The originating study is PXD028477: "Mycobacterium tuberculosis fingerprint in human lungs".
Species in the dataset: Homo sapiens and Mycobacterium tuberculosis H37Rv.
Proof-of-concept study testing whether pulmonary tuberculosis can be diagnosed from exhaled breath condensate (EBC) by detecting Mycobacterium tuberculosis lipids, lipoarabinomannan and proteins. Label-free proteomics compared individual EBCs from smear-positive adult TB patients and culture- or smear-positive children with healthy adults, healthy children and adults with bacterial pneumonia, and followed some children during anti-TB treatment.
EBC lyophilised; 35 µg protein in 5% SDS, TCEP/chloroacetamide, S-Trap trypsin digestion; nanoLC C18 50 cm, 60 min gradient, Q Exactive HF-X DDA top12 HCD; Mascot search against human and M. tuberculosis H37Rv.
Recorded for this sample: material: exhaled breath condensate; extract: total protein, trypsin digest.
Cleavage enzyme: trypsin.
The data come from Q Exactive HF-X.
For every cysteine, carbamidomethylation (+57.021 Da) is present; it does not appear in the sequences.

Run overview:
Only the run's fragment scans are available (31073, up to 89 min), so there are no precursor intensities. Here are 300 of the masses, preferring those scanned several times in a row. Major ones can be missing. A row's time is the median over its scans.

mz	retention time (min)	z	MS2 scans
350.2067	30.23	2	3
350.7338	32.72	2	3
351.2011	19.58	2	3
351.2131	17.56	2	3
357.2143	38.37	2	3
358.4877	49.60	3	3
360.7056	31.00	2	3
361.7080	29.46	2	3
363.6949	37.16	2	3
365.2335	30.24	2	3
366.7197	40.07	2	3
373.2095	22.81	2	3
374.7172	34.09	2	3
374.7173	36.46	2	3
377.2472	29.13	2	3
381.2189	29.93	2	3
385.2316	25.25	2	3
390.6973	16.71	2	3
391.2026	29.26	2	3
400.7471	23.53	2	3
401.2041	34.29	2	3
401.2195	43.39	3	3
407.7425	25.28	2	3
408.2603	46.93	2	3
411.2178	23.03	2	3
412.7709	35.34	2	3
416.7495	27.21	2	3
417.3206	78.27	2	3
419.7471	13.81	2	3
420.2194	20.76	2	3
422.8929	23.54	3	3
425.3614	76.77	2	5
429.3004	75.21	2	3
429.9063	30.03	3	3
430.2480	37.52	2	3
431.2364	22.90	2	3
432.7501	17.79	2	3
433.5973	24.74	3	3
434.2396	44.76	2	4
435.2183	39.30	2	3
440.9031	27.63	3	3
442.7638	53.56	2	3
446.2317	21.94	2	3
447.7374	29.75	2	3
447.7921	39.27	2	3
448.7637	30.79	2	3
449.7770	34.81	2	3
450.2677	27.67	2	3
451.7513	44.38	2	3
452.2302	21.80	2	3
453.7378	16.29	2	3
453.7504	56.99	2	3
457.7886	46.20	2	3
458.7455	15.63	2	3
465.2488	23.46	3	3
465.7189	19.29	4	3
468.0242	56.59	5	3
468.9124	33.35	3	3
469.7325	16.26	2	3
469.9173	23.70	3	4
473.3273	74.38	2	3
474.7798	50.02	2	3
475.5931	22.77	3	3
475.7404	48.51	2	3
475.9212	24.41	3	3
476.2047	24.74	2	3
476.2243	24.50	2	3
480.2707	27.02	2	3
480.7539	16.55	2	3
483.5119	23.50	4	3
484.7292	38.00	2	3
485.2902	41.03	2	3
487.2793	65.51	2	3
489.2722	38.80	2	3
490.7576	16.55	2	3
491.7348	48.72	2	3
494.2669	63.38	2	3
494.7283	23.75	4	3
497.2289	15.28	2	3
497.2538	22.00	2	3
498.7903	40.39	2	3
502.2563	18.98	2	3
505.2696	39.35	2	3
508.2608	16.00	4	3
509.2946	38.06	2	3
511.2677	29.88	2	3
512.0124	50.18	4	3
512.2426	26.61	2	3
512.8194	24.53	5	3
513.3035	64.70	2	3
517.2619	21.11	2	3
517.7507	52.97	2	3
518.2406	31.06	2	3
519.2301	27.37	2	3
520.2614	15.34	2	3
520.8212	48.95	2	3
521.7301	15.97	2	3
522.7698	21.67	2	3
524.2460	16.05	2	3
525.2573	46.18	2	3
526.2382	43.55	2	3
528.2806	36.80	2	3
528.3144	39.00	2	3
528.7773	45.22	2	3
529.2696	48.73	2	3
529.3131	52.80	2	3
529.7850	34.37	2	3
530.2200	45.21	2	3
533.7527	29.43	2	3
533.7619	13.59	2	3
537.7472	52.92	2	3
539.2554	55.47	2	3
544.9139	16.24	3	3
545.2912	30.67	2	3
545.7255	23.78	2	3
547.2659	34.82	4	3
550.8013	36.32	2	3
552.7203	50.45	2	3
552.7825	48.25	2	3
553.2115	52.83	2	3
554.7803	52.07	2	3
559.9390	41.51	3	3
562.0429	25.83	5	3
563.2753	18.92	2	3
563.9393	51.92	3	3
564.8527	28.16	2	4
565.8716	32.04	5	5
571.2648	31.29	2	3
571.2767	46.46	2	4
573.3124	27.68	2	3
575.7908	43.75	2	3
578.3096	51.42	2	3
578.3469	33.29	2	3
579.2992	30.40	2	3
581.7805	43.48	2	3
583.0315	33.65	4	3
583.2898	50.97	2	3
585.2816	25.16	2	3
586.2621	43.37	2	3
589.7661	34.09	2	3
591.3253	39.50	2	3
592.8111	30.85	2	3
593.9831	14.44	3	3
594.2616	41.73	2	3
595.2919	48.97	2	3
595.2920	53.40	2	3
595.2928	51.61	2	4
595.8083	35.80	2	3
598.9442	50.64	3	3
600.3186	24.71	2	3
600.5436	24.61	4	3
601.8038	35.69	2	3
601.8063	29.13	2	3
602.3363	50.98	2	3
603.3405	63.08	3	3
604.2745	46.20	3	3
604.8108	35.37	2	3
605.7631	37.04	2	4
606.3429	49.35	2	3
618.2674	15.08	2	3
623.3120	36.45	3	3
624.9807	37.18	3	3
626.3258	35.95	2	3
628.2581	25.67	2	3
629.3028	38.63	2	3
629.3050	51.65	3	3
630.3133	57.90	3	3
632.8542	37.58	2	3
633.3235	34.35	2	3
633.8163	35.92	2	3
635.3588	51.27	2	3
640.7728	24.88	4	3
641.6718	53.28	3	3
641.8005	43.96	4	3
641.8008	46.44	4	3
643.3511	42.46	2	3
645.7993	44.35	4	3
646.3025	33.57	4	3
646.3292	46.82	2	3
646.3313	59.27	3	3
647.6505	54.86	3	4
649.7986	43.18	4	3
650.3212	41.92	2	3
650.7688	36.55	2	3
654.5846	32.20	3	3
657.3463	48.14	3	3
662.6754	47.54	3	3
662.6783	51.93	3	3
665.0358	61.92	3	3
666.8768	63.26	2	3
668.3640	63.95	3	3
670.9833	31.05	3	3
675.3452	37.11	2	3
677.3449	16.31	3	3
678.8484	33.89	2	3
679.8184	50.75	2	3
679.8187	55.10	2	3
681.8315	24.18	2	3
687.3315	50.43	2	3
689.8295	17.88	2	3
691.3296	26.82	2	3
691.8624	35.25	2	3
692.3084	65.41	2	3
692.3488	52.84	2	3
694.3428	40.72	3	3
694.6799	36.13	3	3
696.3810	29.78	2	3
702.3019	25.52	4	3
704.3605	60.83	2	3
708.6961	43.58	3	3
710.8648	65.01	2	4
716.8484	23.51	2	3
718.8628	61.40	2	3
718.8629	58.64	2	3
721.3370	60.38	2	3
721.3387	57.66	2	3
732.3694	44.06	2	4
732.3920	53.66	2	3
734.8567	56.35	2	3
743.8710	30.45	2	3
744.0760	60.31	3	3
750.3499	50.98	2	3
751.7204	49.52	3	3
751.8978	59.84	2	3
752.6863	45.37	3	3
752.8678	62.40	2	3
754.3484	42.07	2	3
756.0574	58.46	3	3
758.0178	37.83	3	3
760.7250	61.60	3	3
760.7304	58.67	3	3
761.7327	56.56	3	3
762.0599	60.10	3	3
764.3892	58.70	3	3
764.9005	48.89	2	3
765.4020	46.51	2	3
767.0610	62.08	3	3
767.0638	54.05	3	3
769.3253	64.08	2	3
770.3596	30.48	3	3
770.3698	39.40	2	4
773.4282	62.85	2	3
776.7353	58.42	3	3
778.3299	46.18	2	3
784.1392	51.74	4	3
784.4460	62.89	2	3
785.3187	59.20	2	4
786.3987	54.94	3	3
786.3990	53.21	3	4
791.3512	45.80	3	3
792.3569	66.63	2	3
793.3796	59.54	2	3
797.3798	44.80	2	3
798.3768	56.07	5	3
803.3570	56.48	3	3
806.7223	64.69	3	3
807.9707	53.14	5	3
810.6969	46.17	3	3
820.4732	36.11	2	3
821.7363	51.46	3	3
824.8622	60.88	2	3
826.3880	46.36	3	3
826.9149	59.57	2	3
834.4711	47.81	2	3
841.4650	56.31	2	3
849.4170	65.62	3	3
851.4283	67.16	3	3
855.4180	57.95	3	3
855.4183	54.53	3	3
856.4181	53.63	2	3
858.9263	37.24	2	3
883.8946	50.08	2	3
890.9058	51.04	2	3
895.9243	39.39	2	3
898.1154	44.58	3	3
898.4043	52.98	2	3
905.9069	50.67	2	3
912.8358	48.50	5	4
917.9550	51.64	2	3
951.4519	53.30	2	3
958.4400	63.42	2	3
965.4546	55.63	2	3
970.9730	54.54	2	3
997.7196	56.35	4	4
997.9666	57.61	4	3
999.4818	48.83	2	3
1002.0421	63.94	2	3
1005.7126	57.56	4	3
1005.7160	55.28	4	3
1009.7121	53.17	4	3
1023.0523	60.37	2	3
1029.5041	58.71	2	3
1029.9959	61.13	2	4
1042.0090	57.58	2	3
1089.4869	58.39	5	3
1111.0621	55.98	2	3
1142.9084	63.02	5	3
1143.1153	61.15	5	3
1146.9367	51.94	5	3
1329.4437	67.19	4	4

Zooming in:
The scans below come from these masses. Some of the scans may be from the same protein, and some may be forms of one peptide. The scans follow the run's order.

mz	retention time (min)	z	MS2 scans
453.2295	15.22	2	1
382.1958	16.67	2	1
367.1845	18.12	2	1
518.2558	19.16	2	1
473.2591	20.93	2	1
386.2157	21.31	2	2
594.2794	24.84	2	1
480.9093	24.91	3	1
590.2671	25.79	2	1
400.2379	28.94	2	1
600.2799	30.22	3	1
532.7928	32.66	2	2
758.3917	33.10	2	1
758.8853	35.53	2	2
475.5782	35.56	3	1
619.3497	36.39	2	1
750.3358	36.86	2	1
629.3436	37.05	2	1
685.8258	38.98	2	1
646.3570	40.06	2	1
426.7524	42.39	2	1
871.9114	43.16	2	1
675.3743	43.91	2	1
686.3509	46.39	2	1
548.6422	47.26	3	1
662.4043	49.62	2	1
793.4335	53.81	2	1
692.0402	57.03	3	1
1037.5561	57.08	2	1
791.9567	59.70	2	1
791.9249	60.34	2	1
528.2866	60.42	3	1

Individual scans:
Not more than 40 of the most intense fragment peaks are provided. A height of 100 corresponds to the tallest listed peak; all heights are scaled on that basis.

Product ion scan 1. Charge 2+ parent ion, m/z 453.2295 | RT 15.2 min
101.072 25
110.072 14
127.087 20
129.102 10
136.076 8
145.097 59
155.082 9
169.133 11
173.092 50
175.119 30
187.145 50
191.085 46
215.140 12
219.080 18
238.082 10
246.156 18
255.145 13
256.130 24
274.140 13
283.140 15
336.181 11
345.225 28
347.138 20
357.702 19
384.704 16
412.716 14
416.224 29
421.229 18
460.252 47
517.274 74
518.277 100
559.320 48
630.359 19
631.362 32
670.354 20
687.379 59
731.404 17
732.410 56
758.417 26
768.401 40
Putative peptide: M[+15.9949]AQVDVAR 0.99
Source protein: Probable succinate dehydrogenase [iron-sulfur subunit] (Succinic dehydrogenase) (Rv0247c, O53669, Mycobacterium tuberculosis)
Labelled peaks:
ion	m/z
y6	687.379
y5	559.320
y4	460.252
a2	191.085
y1	175.119
y3	345.225
y7	758.417
imm(Q)	101.072
b3	347.138
y6-NH3	670.354
y2	246.156
b2	219.080
precursor-CH4SO++	421.229
b3-CH4SO	283.140
b2-CH4SO	155.082

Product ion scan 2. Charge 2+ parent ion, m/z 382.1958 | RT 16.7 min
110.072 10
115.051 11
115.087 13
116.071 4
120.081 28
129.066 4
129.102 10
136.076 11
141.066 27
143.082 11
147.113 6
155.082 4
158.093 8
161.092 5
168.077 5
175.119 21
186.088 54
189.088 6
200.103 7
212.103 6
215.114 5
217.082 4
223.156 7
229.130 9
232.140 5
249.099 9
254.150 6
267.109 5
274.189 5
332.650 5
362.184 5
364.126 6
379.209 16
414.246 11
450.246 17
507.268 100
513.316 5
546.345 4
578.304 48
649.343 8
Putative peptide: GGAAGAFGR 0.99
Source protein: Translation initiation factor IF-2 (infB, P9WKK1, Mycobacterium tuberculosis)
Labelled peaks:
ion	m/z
y5	507.268
b3	186.088
y6	578.304
imm(F)	120.081
y1	175.119
y4	450.246
y3	379.209
internal AA-CO	115.087
b2	115.051
internal AA	143.082
y7	649.343
a3	158.093
internal GAA	200.103
y3-NH3	362.184
y2	232.140
y2-NH3	215.114
b3-H2O	168.077
internal GA	129.066

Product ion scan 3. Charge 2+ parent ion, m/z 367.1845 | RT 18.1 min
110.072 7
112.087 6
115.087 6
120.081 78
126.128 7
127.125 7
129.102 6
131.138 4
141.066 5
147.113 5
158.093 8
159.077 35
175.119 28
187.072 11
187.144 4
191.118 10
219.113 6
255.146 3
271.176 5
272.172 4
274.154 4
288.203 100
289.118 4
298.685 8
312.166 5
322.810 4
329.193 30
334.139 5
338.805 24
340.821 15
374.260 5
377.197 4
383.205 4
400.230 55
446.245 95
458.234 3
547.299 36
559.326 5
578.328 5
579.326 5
Putative peptide: DAFAGPR 0.99
Source protein: Probable succinate dehydrogenase [iron-sulfur subunit] (Succinic dehydrogenase) (Rv0247c, O53669, Mycobacterium tuberculosis)
Labelled peaks:
ion	m/z
imm(F)	120.081
y4	400.230
y5	547.299
a2	159.077
y3	329.193
y1	175.119
b2	187.072
internal AF-CO	191.118
y1-NH3	158.093
imm(R-NH3)	112.087
internal AF	219.113
y3-NH3	312.166
b3	334.139
y5++	274.154
y4-NH3	383.205
y2	272.172
y2-NH3	255.146

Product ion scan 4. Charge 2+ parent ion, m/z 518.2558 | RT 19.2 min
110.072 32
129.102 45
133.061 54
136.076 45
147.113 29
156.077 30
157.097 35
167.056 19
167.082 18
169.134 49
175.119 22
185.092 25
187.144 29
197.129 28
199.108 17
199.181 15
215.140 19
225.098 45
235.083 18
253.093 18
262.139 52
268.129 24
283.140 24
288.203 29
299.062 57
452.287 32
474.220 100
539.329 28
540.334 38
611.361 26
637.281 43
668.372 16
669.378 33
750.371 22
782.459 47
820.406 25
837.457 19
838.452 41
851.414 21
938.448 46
Putative peptide: PSTIYPDDK 0.99
Source protein: Pyruvate carboxylase (pca, I6YEU0, Mycobacterium tuberculosis)
Labelled peaks:
ion	m/z
y4	474.220
y2	262.139
y8	938.448
imm(Y)	136.076
y1-H2O	129.102
y5	637.281
a2	157.097
y1	147.113
b2	185.092
b3-H2O	268.129
y6	750.371
y7	851.414
b2-H2O	167.082

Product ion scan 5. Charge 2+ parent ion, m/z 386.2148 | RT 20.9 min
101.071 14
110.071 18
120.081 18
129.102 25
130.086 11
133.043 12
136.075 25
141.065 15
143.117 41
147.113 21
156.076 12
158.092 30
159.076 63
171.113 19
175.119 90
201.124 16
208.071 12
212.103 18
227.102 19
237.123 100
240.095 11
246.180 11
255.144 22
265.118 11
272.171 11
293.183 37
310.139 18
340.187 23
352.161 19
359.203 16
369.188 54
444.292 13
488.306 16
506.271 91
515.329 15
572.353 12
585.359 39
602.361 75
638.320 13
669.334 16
Putative peptide: DAPELVK 0.80
Source protein: Coproporphyrin III ferrochelatase (hemZ, A0A655CPF7, Mycobacterium tuberculosis), if the peptide is right
Labelled peaks:
ion	m/z
a2	159.076
y5	585.359
y5++	293.183
y1-H2O	129.102
y1	147.113
y4	488.306
y1-NH3	130.086
y2	246.180

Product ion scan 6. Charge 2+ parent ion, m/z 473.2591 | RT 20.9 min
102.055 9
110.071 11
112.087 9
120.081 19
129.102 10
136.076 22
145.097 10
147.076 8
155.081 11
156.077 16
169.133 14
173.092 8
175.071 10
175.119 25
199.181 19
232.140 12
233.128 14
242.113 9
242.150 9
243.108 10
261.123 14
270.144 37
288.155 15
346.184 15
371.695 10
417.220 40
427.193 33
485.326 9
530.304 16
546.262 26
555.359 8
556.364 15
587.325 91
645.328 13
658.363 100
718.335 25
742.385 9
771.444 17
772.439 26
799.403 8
Putative peptide: SSIAGIAGNR 0.99
Source protein: 3-oxoacyl-[acyl-carrier-protein] reductase [NADH] (fabG4, I6Y778, Mycobacterium tuberculosis)
Labelled peaks:
ion	m/z
y7	658.363
y6	587.325
y4	417.220
b3-H2O	270.144
y1	175.119
y8	771.444
y5	530.304
b3	288.155
y3	346.184
internal AGN	243.108
b2	175.071
imm(R-NH3)	112.087
internal IAG	242.150
a2	147.076

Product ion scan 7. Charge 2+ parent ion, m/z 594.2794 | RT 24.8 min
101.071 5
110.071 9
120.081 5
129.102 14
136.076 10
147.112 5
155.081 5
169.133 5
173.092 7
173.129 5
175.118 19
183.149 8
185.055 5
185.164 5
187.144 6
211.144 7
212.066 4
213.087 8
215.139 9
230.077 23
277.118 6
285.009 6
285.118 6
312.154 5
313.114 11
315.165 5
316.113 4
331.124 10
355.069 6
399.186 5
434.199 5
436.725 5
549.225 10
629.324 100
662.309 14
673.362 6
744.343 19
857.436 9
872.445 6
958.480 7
Putative peptide: DNTLDPEVER 0.99
Source protein: Probable transcriptional regulatory protein (Probably TetR-family) (Rv3295, P96900, Mycobacterium tuberculosis)
Labelled peaks:
ion	m/z
y5	629.324
b2	230.077
y1	175.118
y6	744.343
b3-H2O	313.114
b3	331.124
y7	857.436
internal TL	215.139
internal DP	213.087
y8	958.480
internal TL-CO	187.144
y5++	315.165
b2-H2O	212.066

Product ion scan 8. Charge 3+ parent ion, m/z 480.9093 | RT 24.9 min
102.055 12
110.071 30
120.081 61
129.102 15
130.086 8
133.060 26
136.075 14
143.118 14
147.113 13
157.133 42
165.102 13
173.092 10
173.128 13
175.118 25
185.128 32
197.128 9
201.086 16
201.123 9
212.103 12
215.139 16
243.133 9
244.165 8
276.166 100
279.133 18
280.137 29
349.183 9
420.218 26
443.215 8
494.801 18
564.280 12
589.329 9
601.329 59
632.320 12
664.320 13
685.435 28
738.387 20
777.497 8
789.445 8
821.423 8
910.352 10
Putative peptide: IAELEM[+15.9949]HPLDTR 0.99
Source protein: Probable succinate dehydrogenase [iron-sulfur subunit] (Succinic dehydrogenase) (Rv0247c, O53669, Mycobacterium tuberculosis)
Labelled peaks:
ion	m/z
y2	276.166
y5	601.329
a2	157.133
b2	185.128
imm(H)	110.071
y1	175.118
y6	738.387
internal AE	201.086
internal EL-CO	215.139
y11++	664.320
y11-CH4SO++	632.320
imm(E)	102.055
y9++	564.280
internal AE-CO	173.092
internal EL	243.133
y7++	443.215
y7-CH4SO	821.423

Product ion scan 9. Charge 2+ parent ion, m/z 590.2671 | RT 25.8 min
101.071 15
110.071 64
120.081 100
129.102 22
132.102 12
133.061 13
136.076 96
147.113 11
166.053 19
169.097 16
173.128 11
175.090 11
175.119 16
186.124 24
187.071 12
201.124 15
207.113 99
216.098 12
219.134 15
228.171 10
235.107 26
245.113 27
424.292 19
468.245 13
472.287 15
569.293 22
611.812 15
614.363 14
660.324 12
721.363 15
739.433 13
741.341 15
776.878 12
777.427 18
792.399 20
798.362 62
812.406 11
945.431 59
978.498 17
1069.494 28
Putative peptide: AYFGGDTGYTK 0.99
Source protein: Uncharacterized protein Rv0906 (Rv0906, P9WKP3, Mycobacterium tuberculosis)
Labelled peaks:
ion	m/z
imm(F)	120.081
a2	207.113
imm(Y)	136.076
y8	798.362
y9	945.431
b2	235.107
y5	569.293
y1-H2O	129.102
y7	741.341
y4	468.245
y1	147.113

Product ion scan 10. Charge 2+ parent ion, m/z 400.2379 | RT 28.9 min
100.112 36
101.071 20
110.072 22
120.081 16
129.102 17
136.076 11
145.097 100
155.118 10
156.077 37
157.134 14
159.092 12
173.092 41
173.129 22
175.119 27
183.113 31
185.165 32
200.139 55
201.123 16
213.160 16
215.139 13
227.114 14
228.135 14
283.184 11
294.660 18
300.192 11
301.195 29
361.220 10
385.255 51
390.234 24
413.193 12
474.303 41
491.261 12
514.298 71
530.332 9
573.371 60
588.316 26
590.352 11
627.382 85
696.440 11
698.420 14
Putative peptide: TAIELRP 0.99
Source protein: FHA domain-containing protein FhaB (fhaB, P9WJB5, Mycobacterium tuberculosis)
Labelled peaks:
ion	m/z
a2	145.097
y5	627.382
y4	514.298
y3	385.255
b2	173.092
y6	698.420

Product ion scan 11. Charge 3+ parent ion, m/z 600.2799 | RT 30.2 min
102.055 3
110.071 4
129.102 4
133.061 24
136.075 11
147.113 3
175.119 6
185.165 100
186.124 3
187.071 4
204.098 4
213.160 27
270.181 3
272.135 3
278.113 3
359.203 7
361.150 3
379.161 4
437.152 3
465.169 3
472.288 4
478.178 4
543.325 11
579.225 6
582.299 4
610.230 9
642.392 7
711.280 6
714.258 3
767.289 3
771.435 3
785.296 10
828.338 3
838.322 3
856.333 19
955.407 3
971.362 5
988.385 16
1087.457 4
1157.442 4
Putative peptide: M[+15.9949]VDEHGEDVEVALPSR 0.90
Source protein: Translation initiation factor IF-2 (infB, P9WKK1, Mycobacterium tuberculosis)
Labelled peaks:
ion	m/z
y5	543.325
b5-H2O	610.230
y3	359.203
y6	642.392
y1	175.119
b10++	579.225
y4	472.288
imm(H)	110.071
b10	1157.442
y7	771.435
imm(E)	102.055
b8++	465.169

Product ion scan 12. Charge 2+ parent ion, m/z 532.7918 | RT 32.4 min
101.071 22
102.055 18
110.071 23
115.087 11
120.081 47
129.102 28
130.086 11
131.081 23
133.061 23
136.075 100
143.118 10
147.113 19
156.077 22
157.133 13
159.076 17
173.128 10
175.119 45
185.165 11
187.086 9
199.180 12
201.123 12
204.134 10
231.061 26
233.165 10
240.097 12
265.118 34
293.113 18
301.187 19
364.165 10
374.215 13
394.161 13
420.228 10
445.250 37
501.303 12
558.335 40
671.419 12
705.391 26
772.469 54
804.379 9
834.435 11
Putative peptide: YETLLAAGAR 0.99
Source protein: Transcriptional repressor Mce3R (mce3R, P95251, Mycobacterium tuberculosis)
Labelled peaks:
ion	m/z
imm(Y)	136.075
y8	772.469
y1	175.119
y6	558.335
y5	445.250
a2	265.118
b2	293.113
imm(E)	102.055
b3	394.161
y4	374.215
y7	671.419

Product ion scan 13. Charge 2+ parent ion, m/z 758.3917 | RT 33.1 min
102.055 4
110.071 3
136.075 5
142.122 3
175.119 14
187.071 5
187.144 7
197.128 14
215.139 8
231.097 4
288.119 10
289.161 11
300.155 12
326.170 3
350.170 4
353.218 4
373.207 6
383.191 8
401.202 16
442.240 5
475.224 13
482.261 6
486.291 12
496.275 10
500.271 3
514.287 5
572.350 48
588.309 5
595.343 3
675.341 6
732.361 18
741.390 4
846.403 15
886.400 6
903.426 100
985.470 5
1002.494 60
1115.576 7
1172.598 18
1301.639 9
Putative peptide: LTEGLVGNGSIGEGGR 0.99
Source protein: 3-oxoacyl-[acyl-carrier-protein] reductase [NADH] (fabG4, I6Y778, Mycobacterium tuberculosis)
Labelled peaks:
ion	m/z
y10	903.426
y11	1002.494
y8	732.361
y13	1172.598
b4	401.202
y9	846.403
b2-H2O	197.128
y1	175.119
y5	475.224
a5	486.291
internal EGL	300.155
y3	289.161
b5-H2O	496.275
internal TEG	288.119
y14	1301.639
b2	215.139
b4-H2O	383.191
y12	1115.576
a2	187.144
y10-NH3	886.400
a4	373.207
y7	675.341
b5	514.287
y6	588.309
internal EG	187.071
y11-NH3	985.470
internal TE	231.097
imm(E)	102.055
b6-H2O	595.343
b3-H2O	326.170

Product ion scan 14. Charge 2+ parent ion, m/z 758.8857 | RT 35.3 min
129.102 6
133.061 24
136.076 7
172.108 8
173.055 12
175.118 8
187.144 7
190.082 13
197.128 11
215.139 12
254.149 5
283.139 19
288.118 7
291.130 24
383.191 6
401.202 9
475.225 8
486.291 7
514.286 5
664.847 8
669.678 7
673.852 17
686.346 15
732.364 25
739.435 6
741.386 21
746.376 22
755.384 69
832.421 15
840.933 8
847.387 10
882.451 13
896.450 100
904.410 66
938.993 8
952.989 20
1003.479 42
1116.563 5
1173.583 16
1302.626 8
Compared with scan 13, the neutral mass is about 0.99 Da heavier. Shared peaks include that scan's b2, b4, b5, y1, y5 and y8. Shifted by that mass: scan 13's y9 to 847.387, y10 to 904.410, y11 to 1003.479, y12 to 1116.563, y13 to 1173.583.
Putative peptide: LTEGLVGN[+0.9840]GSIGEGGR 0.99
Source protein: 3-oxoacyl-[acyl-carrier-protein] reductase [NADH] (fabG4, I6Y778, Mycobacterium tuberculosis)
Labelled peaks:
ion	m/z
y10	904.410
y11	1003.479
y8	732.364
y13	1173.583
b2	215.139
b2-H2O	197.128
y9	847.387
b4	401.202
y14	1302.626
y1	175.118
y5	475.225
a2	187.144
a5	486.291
internal TEG	288.118
b4-H2O	383.191
b5	514.286
y12	1116.563

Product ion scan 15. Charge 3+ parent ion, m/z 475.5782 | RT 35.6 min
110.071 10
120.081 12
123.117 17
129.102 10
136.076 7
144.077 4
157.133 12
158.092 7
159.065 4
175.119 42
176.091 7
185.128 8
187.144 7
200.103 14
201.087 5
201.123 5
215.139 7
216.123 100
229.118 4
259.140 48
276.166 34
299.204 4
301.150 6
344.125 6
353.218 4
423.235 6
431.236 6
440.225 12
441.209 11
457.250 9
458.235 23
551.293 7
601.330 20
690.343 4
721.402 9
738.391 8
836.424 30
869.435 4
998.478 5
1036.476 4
Compared with scan 8, the neutral mass is about 15.99 Da lighter. Shared peaks include scan 8's b2, y1, y2, y5 and y6.
Putative peptide: IAELEMHPLDTR 0.99
Source protein: Probable succinate dehydrogenase [iron-sulfur subunit] (Succinic dehydrogenase) (Rv0247c, O53669, Mycobacterium tuberculosis)
Labelled peaks:
ion	m/z
y2-NH3	259.140
y1	175.119
y2	276.166
y5	601.330
a2	157.133
imm(H)	110.071
b2	185.128
y6	738.391
y1-NH3	158.092
y8	998.478
y7	869.435

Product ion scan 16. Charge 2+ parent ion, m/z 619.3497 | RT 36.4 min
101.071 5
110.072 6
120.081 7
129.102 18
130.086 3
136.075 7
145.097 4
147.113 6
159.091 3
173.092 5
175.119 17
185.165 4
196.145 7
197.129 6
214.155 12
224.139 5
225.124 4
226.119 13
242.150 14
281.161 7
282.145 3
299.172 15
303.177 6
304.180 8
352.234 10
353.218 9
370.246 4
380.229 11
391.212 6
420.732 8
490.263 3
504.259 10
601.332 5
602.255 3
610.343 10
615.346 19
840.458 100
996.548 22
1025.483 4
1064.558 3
Putative peptide: QLGVPQPETLR 0.99
Source protein: 3-oxoacyl-[acyl-carrier-protein] reductase [NADH] (fabG4, I6Y778, Mycobacterium tuberculosis)
Labelled peaks:
ion	m/z
y7	840.458
y9	996.548
y5	615.346
y1	175.119
b3	299.172
b2	242.150
internal PQ	226.119
a2	214.155
b4-H2O	380.229
precursor-H2O++	610.343
y7++	420.732
b3-H2O	281.161
internal VP	197.129
b2-H2O	224.139
a1	101.071
b2-NH3	225.124
b3-NH3	282.145
y9-NH3++	490.263

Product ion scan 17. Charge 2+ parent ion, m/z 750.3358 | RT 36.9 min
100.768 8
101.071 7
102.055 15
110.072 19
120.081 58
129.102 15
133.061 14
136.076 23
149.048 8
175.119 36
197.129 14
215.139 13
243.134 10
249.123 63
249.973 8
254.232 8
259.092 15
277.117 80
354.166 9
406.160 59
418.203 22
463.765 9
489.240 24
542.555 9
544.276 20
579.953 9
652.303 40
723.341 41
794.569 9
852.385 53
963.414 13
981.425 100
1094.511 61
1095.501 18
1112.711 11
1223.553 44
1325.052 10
Putative peptide: FEEIEEAYAGADR 0.99
Source protein: Pyruvate carboxylase (pca, I6YEU0, Mycobacterium tuberculosis)
Labelled peaks:
ion	m/z
y9	981.425
b2	277.117
a2	249.123
y10	1094.511
b3	406.160
imm(F)	120.081
y8	852.385
y11	1223.553
y7	723.341
y6	652.303
y1	175.119
y5	489.240
imm(Y)	136.076
y4	418.203
imm(E)	102.055
internal EE	259.092
internal EI-CO	215.139
y9-H2O	963.414
internal EI	243.134

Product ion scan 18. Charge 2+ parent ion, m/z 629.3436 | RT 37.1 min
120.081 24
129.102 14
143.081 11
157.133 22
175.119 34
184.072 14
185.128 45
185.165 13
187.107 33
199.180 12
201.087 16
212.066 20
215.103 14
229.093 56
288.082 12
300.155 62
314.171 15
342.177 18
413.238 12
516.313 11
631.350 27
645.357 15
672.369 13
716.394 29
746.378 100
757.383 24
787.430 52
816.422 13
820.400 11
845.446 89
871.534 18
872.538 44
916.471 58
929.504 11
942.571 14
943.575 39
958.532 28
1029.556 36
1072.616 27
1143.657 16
Putative peptide: ADILVN[+0.9840]NAGITR 0.85
Source protein: 3-oxoacyl-[acyl-carrier-protein] reductase [NADH] (fabG4, I6Y778, Mycobacterium tuberculosis)
Labelled peaks:
ion	m/z
y7	746.378
y8	845.446
b3	300.155
y1	175.119
y9	958.532
y6	631.350
b4	413.238

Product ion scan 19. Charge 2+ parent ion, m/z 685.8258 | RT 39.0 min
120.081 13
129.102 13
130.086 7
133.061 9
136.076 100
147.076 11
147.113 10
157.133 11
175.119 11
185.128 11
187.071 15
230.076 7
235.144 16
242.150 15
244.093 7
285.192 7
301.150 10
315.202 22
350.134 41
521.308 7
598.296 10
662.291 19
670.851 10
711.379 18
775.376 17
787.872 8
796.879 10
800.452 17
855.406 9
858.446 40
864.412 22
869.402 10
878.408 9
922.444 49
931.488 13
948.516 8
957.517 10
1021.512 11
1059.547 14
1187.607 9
Putative peptide: GEYVFIEM[+15.9949]NPR 0.99
Source protein: Pyruvate carboxylase (pca, I6YEU0, Mycobacterium tuberculosis)
Labelled peaks:
ion	m/z
imm(Y)	136.076
y7	922.444
b3	350.134
y7-CH4SO	858.446
y5	662.291
y6-CH4SO	711.379
y6	775.376
b2	187.071
imm(F)	120.081
y1	175.119
y8	1021.512
y5-CH4SO	598.296
y8-CH4SO	957.517

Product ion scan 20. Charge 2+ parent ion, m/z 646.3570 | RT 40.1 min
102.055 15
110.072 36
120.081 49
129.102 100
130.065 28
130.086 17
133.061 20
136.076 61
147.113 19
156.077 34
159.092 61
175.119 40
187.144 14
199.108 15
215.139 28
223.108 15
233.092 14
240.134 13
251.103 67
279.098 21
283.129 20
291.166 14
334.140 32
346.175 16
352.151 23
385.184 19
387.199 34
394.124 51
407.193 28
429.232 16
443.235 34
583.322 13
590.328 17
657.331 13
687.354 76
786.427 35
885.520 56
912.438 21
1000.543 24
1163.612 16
Putative peptide: KYDPVVWLGSK 0.99
Source protein: Probable succinate dehydrogenase [iron-sulfur subunit] (Succinic dehydrogenase) (Rv0247c, O53669, Mycobacterium tuberculosis)
Labelled peaks:
ion	m/z
y1-H2O	129.102
imm(W)	159.092
imm(Y)	136.076
y8	885.520
b3	407.193
y9	1000.543
y1	147.113
y5	590.328
y1-NH3	130.086
y10	1163.612
y3	291.166

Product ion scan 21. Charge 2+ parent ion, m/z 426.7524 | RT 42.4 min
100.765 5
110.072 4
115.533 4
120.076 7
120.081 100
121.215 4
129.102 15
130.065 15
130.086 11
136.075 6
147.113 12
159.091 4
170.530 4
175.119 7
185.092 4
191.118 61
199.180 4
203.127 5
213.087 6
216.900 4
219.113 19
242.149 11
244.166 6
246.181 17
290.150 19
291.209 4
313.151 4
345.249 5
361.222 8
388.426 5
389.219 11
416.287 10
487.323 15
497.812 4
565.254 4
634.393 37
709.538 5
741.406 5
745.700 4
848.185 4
Putative peptide: AFFAAVVK 0.99
Source protein: Probable transcriptional regulatory protein (Probably TetR-family) (Rv3295, P96900, Mycobacterium tuberculosis)
Labelled peaks:
ion	m/z
imm(F)	120.081
a2	191.118
y6	634.393
internal FAA	290.150
b2	219.113
y2	246.181
y5	487.323
y1-H2O	129.102
y1	147.113
internal FAAV	389.219
y1-NH3	130.086
internal AAV	242.149
y4	416.287
y5++	244.166
y3	345.249

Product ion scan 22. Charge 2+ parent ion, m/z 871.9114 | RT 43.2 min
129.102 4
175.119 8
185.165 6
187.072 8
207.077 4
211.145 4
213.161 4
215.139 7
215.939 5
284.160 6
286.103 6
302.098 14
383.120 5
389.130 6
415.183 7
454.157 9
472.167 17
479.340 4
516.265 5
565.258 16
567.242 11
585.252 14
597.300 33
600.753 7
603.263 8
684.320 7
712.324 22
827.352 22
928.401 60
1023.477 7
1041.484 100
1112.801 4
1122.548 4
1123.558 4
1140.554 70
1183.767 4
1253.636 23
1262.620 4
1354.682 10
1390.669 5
Putative peptide: ADDSTLVLTDDYASTR 0.99
Source protein: FHA domain-containing protein FhaB (fhaB, P9WJB5, Mycobacterium tuberculosis)
Labelled peaks:
ion	m/z
y9	1041.484
y10	1140.554
y8	928.401
y5	597.300
y11	1253.636
y6	712.324
y7	827.352
b5-H2O	472.167
b6-H2O	585.252
b3	302.098
y12	1354.682
b2	187.072
y1	175.119
b6	603.263
y9-H2O	1023.477
b7-H2O	684.320
internal TL	215.139
b4	389.130
internal LV-CO	185.165
y10-H2O M+1	1123.558
y10-H2O	1122.548
internal LV	213.161

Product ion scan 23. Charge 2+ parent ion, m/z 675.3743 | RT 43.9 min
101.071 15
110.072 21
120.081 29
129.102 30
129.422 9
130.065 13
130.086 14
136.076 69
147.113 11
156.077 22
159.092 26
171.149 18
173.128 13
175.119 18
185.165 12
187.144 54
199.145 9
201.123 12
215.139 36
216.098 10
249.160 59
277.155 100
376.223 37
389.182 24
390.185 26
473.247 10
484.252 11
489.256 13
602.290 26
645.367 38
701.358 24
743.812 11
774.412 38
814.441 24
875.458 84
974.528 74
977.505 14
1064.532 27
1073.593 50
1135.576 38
Putative peptide: YLVVTEGALTGAR 0.99
Source protein: FHA domain-containing protein FhaB (fhaB, P9WJB5, Mycobacterium tuberculosis)
Labelled peaks:
ion	m/z
b2	277.155
y9	875.458
y10	974.528
imm(Y)	136.076
a2	249.160
internal LT-CO	187.144
y11	1073.593
y8	774.412
y7	645.367
b3	376.223
internal LT	215.139
internal VV-CO	171.149
y1	175.119
internal VT-CO	173.128
internal VT	201.123
internal VV	199.145

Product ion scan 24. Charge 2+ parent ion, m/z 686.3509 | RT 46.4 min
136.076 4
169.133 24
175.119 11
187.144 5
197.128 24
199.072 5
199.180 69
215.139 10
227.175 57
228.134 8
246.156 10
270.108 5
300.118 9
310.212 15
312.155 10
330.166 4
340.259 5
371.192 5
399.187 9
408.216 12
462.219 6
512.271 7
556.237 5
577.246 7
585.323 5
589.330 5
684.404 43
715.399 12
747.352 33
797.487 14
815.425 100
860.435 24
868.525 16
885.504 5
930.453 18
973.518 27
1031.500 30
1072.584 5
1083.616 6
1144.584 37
Putative peptide: SDPVLLGIDDEAK 0.99
Source protein: Probable transcriptional regulatory protein (Probably TetR-family) (Rv3295, P96900, Mycobacterium tuberculosis)
Labelled peaks:
ion	m/z
y7	747.352
y9	973.518
y8	860.435
b3	300.118
b4	399.187
y5	577.246
b5	512.271
y4	462.219
y11++	585.323
a4	371.192
y10	1072.584
y3-NH3	330.166
Probably mixed in: LILTDPETIEAR, 2+, precursor 685.88. Ions: y1 175.119, b2 227.175, y2 246.156, b3 340.259, y5 589.330, y7 815.425, y8 930.453, y9 1031.500, y10 1144.584

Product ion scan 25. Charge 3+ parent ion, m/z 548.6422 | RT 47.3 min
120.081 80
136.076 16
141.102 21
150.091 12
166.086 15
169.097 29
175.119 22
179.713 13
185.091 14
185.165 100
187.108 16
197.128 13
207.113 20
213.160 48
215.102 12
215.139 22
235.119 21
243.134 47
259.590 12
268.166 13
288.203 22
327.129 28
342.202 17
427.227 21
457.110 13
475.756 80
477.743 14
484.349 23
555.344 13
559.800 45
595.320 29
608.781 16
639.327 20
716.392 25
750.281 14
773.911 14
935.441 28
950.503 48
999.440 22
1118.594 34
Putative peptide: VIELAPAPHLDAELR 0.99
Source protein: Pyruvate carboxylase (pca, I6YEU0, Mycobacterium tuberculosis)
Labelled peaks:
ion	m/z
a2	185.165
y8++	475.756
b2	213.160
y8	950.503
internal IE	243.134
y10++	559.800
y10	1118.594
y11++	595.320
internal AP	169.097
y6	716.392
y1	175.119
y2	288.203
internal IE-CO	215.139
internal AP-CO	141.102
internal PH	235.119
y7++	427.227
b3	342.202

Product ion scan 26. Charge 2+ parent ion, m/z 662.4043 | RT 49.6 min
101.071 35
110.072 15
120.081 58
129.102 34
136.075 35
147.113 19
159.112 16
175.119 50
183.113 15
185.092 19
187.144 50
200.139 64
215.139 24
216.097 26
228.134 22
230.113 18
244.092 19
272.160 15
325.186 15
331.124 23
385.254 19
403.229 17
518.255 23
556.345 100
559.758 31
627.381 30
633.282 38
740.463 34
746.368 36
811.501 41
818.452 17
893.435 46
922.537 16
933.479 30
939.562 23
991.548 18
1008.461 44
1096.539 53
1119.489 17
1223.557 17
Putative peptide: IGITQALAPGLAAK 0.99
Source protein: 3-oxoacyl-[acyl-carrier-protein] reductase [NADH] (fabG4, I6Y778, Mycobacterium tuberculosis)
Labelled peaks:
ion	m/z
y6	556.345
y2-H2O	200.139
y9	811.501
imm(Q)	101.071
y8	740.463
y1-H2O	129.102
y7	627.381
y10	939.562
y1	147.113
b10	922.537
y3-NH3	272.160
Probably mixed in: VSQDFLDDLDR, 2+, precursor 661.81. Ions: y1 175.119, y3 403.229, y4 518.255, y5 633.282, y6 746.368, y7 893.435, y8 1008.461, y10 1223.557

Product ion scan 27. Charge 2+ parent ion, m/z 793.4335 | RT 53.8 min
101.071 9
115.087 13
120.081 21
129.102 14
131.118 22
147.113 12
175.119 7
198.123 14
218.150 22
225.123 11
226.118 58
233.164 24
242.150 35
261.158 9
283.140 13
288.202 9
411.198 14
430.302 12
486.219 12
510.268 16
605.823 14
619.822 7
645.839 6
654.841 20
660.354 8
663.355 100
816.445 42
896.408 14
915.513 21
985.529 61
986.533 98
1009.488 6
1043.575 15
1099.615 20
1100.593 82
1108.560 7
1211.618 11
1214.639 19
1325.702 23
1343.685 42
Putative peptide: LFPQGGAVGVDDLVAK 0.99
Source protein: Large ribosomal subunit protein uL15 (rplO, P9WHD7, Mycobacterium tuberculosis)
Labelled peaks:
ion	m/z
y14++	663.355
y12	1100.593
internal PQ	226.118
y8	816.445
a2	233.164
y14	1325.702
y2	218.150
imm(F)	120.081
y9	915.513
y14-NH3++	654.841
internal PQGGAV	510.268
y11	1043.575
y13-H2O++	605.823
internal PQ-CO	198.123
internal PQGGA	411.198
y1-H2O	129.102
internal PQG	283.140
y4	430.302
y1	147.113
y13-NH3	1211.618
imm(Q)	101.071
b2	261.158
y6	660.354

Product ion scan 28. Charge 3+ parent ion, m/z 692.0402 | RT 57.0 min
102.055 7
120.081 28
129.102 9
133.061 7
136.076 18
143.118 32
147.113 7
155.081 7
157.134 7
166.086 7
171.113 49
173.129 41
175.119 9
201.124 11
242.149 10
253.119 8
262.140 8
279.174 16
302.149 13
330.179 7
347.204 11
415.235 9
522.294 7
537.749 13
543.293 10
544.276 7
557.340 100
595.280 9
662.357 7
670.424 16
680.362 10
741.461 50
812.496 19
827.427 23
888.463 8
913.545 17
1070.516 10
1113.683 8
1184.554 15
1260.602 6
Putative peptide: AVAPGFIETQM[+15.9949]TAAIPLATR 0.98
Source protein: 3-oxoacyl-[acyl-carrier-protein] reductase [NADH] (fabG4, I6Y778, Mycobacterium tuberculosis)
Labelled peaks:
ion	m/z
y5	557.340
y7	741.461
b2	171.113
a2	143.118
imm(F)	120.081
y8	812.496
y9	913.545
y5++	279.174
y6	670.424
internal PGF	302.149
y3	347.204
b3	242.149
b6	543.293
y1	175.119
internal PGFI	415.235
y3-NH3	330.179
internal PGFIE	544.276
internal PG	155.081
imm(E)	102.055

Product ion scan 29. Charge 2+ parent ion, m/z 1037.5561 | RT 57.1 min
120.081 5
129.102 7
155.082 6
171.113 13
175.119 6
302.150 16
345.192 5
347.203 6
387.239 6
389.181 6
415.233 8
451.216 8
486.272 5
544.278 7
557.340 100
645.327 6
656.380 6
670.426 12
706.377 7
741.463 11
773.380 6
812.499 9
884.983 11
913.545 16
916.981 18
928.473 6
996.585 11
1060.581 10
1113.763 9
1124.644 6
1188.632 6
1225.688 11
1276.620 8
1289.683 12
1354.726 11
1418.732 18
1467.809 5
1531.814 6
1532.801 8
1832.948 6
Same neutral mass as scan 28, in a different charge state and at about the same time. Recurring here: that scan's b2, y1, y3, y5, y6, y7, y8 and y9.
Putative peptide: AVAPGFIETQM[+15.9949]TAAIPLATR 0.99
Source protein: 3-oxoacyl-[acyl-carrier-protein] reductase [NADH] (fabG4, I6Y778, Mycobacterium tuberculosis)
Labelled peaks:
ion	m/z
y5	557.340
y13	1418.732
y17++	916.981
internal PGF	302.150
y9	913.545
b2	171.113
y12	1289.683
y6	670.426
y17-CH4SO++	884.983
y13-CH4SO	1354.726
y12-CH4SO	1225.688
y10-CH4SO	996.585
y7	741.463
y10	1060.581
y8	812.499
internal PGFI	415.233
internal PGFIE	544.278
y3	347.203
y1	175.119
y14	1531.814
internal PG	155.082
y11-CH4SO	1124.644
internal PGFIET	645.327
y17	1832.948
b7	656.380
y11	1188.632
imm(F)	120.081
y14-CH4SO	1467.809

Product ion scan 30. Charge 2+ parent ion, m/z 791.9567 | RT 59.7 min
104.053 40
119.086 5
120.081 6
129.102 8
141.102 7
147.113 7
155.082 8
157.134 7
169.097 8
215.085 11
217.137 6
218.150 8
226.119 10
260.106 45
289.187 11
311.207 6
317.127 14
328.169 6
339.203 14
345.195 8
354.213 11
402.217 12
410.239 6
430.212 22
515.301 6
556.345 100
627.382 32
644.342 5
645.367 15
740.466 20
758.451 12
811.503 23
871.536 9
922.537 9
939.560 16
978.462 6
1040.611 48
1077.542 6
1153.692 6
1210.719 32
Relative to scan 26, this peptide measures about 259.10 Da heavier. Shared peaks include scan 26's y1, y6, y7, y8, y9 and y10.
Putative peptide: AGMIGITQALAPGLAAK 0.99
Source protein: 3-oxoacyl-[acyl-carrier-protein] reductase [NADH] (fabG4, I6Y778, Mycobacterium tuberculosis)
Labelled peaks:
ion	m/z
y6	556.345
y11	1040.611
b3	260.106
imm(M)	104.053
y7	627.382
y13	1210.719
y9	811.503
b5	430.212
y8	740.466
y10	939.560
internal LAPG	339.203
a5	402.217
y3	289.187
internal APG	226.119
y10-NH3	922.537
y1-H2O	129.102
y2	218.150
internal PG	155.082
internal AP	169.097
internal AP-CO	141.102
y1	147.113
internal PGLAA	410.239
y12	1153.692
b7	644.342

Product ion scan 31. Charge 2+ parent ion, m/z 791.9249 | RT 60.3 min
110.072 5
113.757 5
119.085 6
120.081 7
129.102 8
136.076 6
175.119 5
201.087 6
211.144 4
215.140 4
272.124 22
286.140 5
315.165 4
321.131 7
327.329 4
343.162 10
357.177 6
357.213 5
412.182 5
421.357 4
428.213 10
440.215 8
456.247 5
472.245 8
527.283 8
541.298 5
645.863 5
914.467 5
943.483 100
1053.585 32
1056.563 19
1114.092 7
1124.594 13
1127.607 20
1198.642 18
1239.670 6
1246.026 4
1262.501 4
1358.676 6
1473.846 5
Putative peptide: VGDIAALPEAIEAASR 0.90
Source protein: Pyruvate carboxylase (pca, I6YEU0, Mycobacterium tuberculosis)
Labelled peaks:
ion	m/z
y9	943.483
b3	272.124
y11	1127.607
y10	1056.563
y12	1198.642
y9++	472.245
a2	129.102
b6	527.283
internal GDIA	357.177
internal EA	201.087
y1	175.119
internal GDI	286.140
b5	456.247
internal LP	211.144

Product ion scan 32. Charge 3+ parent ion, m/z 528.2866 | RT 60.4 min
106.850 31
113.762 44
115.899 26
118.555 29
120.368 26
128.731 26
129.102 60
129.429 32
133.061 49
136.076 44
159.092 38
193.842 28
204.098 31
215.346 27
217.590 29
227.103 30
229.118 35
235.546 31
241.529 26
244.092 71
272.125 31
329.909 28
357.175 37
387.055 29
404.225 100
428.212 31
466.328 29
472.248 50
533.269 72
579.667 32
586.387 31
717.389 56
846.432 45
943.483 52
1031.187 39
Same neutral mass as scan 31, at another charge and at about the same time. The peaks in common include that scan's b3, y9 and y9++.
Putative peptide: VGDIAALPEAIEAASR 0.90
Source protein: Pyruvate carboxylase (pca, I6YEU0, Mycobacterium tuberculosis)
Labelled peaks:
ion	m/z
y4	404.225
y5	533.269
a2	129.102
y7	717.389
y9	943.483
y9++	472.248
y8	846.432
internal GDIA	357.175
b3	272.125

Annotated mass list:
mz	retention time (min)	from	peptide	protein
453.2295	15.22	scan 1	M[+15.9949]AQVDVAR	Probable succinate dehydrogenase [iron-sulfur subunit] (Succinic dehydrogenase) (O53669)
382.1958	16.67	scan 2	GGAAGAFGR	infB
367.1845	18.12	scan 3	DAFAGPR	Probable succinate dehydrogenase [iron-sulfur subunit] (Succinic dehydrogenase) (O53669)
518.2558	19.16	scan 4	PSTIYPDDK	pca
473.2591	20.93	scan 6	SSIAGIAGNR	fabG4
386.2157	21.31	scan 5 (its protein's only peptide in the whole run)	DAPELVK (uncertain)	hemZ, if the peptide is right (rests on one peptide)
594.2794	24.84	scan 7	DNTLDPEVER	Probable transcriptional regulatory protein (Probably TetR-family) (P96900)
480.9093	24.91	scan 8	IAELEM[+15.9949]HPLDTR	Probable succinate dehydrogenase [iron-sulfur subunit] (Succinic dehydrogenase) (O53669)
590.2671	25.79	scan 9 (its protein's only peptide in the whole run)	AYFGGDTGYTK	Rv0906 (rests on one peptide)
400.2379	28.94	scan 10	TAIELRP	fhaB
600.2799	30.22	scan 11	M[+15.9949]VDEHGEDVEVALPSR	infB
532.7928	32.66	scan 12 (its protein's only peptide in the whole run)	YETLLAAGAR	mce3R (rests on one peptide)
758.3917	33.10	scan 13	LTEGLVGNGSIGEGGR	fabG4
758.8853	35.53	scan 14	LTEGLVGN[+0.9840]GSIGEGGR	fabG4
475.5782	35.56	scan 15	IAELEMHPLDTR	Probable succinate dehydrogenase [iron-sulfur subunit] (Succinic dehydrogenase) (O53669)
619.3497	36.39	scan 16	QLGVPQPETLR	fabG4
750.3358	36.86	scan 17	FEEIEEAYAGADR	pca
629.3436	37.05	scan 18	ADILVN[+0.9840]NAGITR	fabG4
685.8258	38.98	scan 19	GEYVFIEM[+15.9949]NPR	pca
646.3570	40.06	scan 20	KYDPVVWLGSK	Probable succinate dehydrogenase [iron-sulfur subunit] (Succinic dehydrogenase) (O53669)
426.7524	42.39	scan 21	AFFAAVVK	Probable transcriptional regulatory protein (Probably TetR-family) (P96900)
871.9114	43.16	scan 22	ADDSTLVLTDDYASTR	fhaB
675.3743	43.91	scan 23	YLVVTEGALTGAR	fhaB
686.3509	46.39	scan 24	SDPVLLGIDDEAK	Probable transcriptional regulatory protein (Probably TetR-family) (P96900)
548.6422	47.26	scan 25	VIELAPAPHLDAELR	pca
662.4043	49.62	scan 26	IGITQALAPGLAAK	fabG4
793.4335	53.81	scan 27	LFPQGGAVGVDDLVAK	rplO
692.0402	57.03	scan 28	AVAPGFIETQM[+15.9949]TAAIPLATR	fabG4
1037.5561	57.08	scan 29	AVAPGFIETQM[+15.9949]TAAIPLATR	fabG4
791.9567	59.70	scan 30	AGMIGITQALAPGLAAK	fabG4
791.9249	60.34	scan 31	VGDIAALPEAIEAASR	pca
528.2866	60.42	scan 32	VGDIAALPEAIEAASR	pca

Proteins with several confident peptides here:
- Scans 1, 3, 8, 15 and 20: 4 peptides of Probable succinate dehydrogenase [iron-sulfur subunit] (Succinic dehydrogenase) (Rv0247c, O53669, Mycobacterium tuberculosis). These scans cover residues 130-137, 165-171, 176-187 and 234-244 of its 248 residues.
- Scans 2 and 11: 2 peptides of Translation initiation factor IF-2 (infB, P9WKK1, Mycobacterium tuberculosis). These scans cover residues 261-269 and 621-636 of its 900 residues.
- Scans 4, 17, 19, 25, 31 and 32: 5 peptides of Pyruvate carboxylase (pca, I6YEU0, Mycobacterium tuberculosis). These scans cover residues 171-186, 238-252, 282-292, 480-488 and 846-858 of its 1127 residues.
- Scans 6, 13, 14, 16, 18, 26, 28, 29 and 30: 7 peptides of 3-oxoacyl-[acyl-carrier-protein] reductase [NADH] (fabG4, I6Y778, Mycobacterium tuberculosis). These scans cover residues 25-35, 289-300, 326-341, 346-355, 365-381 and 387-406 of its 454 residues.
- Scans 7, 21 and 24: 3 peptides of Probable transcriptional regulatory protein (Probably TetR-family) (Rv3295, P96900, Mycobacterium tuberculosis). These scans cover residues 58-65, 117-129 and 150-159 of its 221 residues.
- Scans 10, 22 and 23: 3 peptides of FHA domain-containing protein FhaB (fhaB, P9WJB5, Mycobacterium tuberculosis). These scans cover residues 63-75, 88-103 and 149-155 of its 155 residues.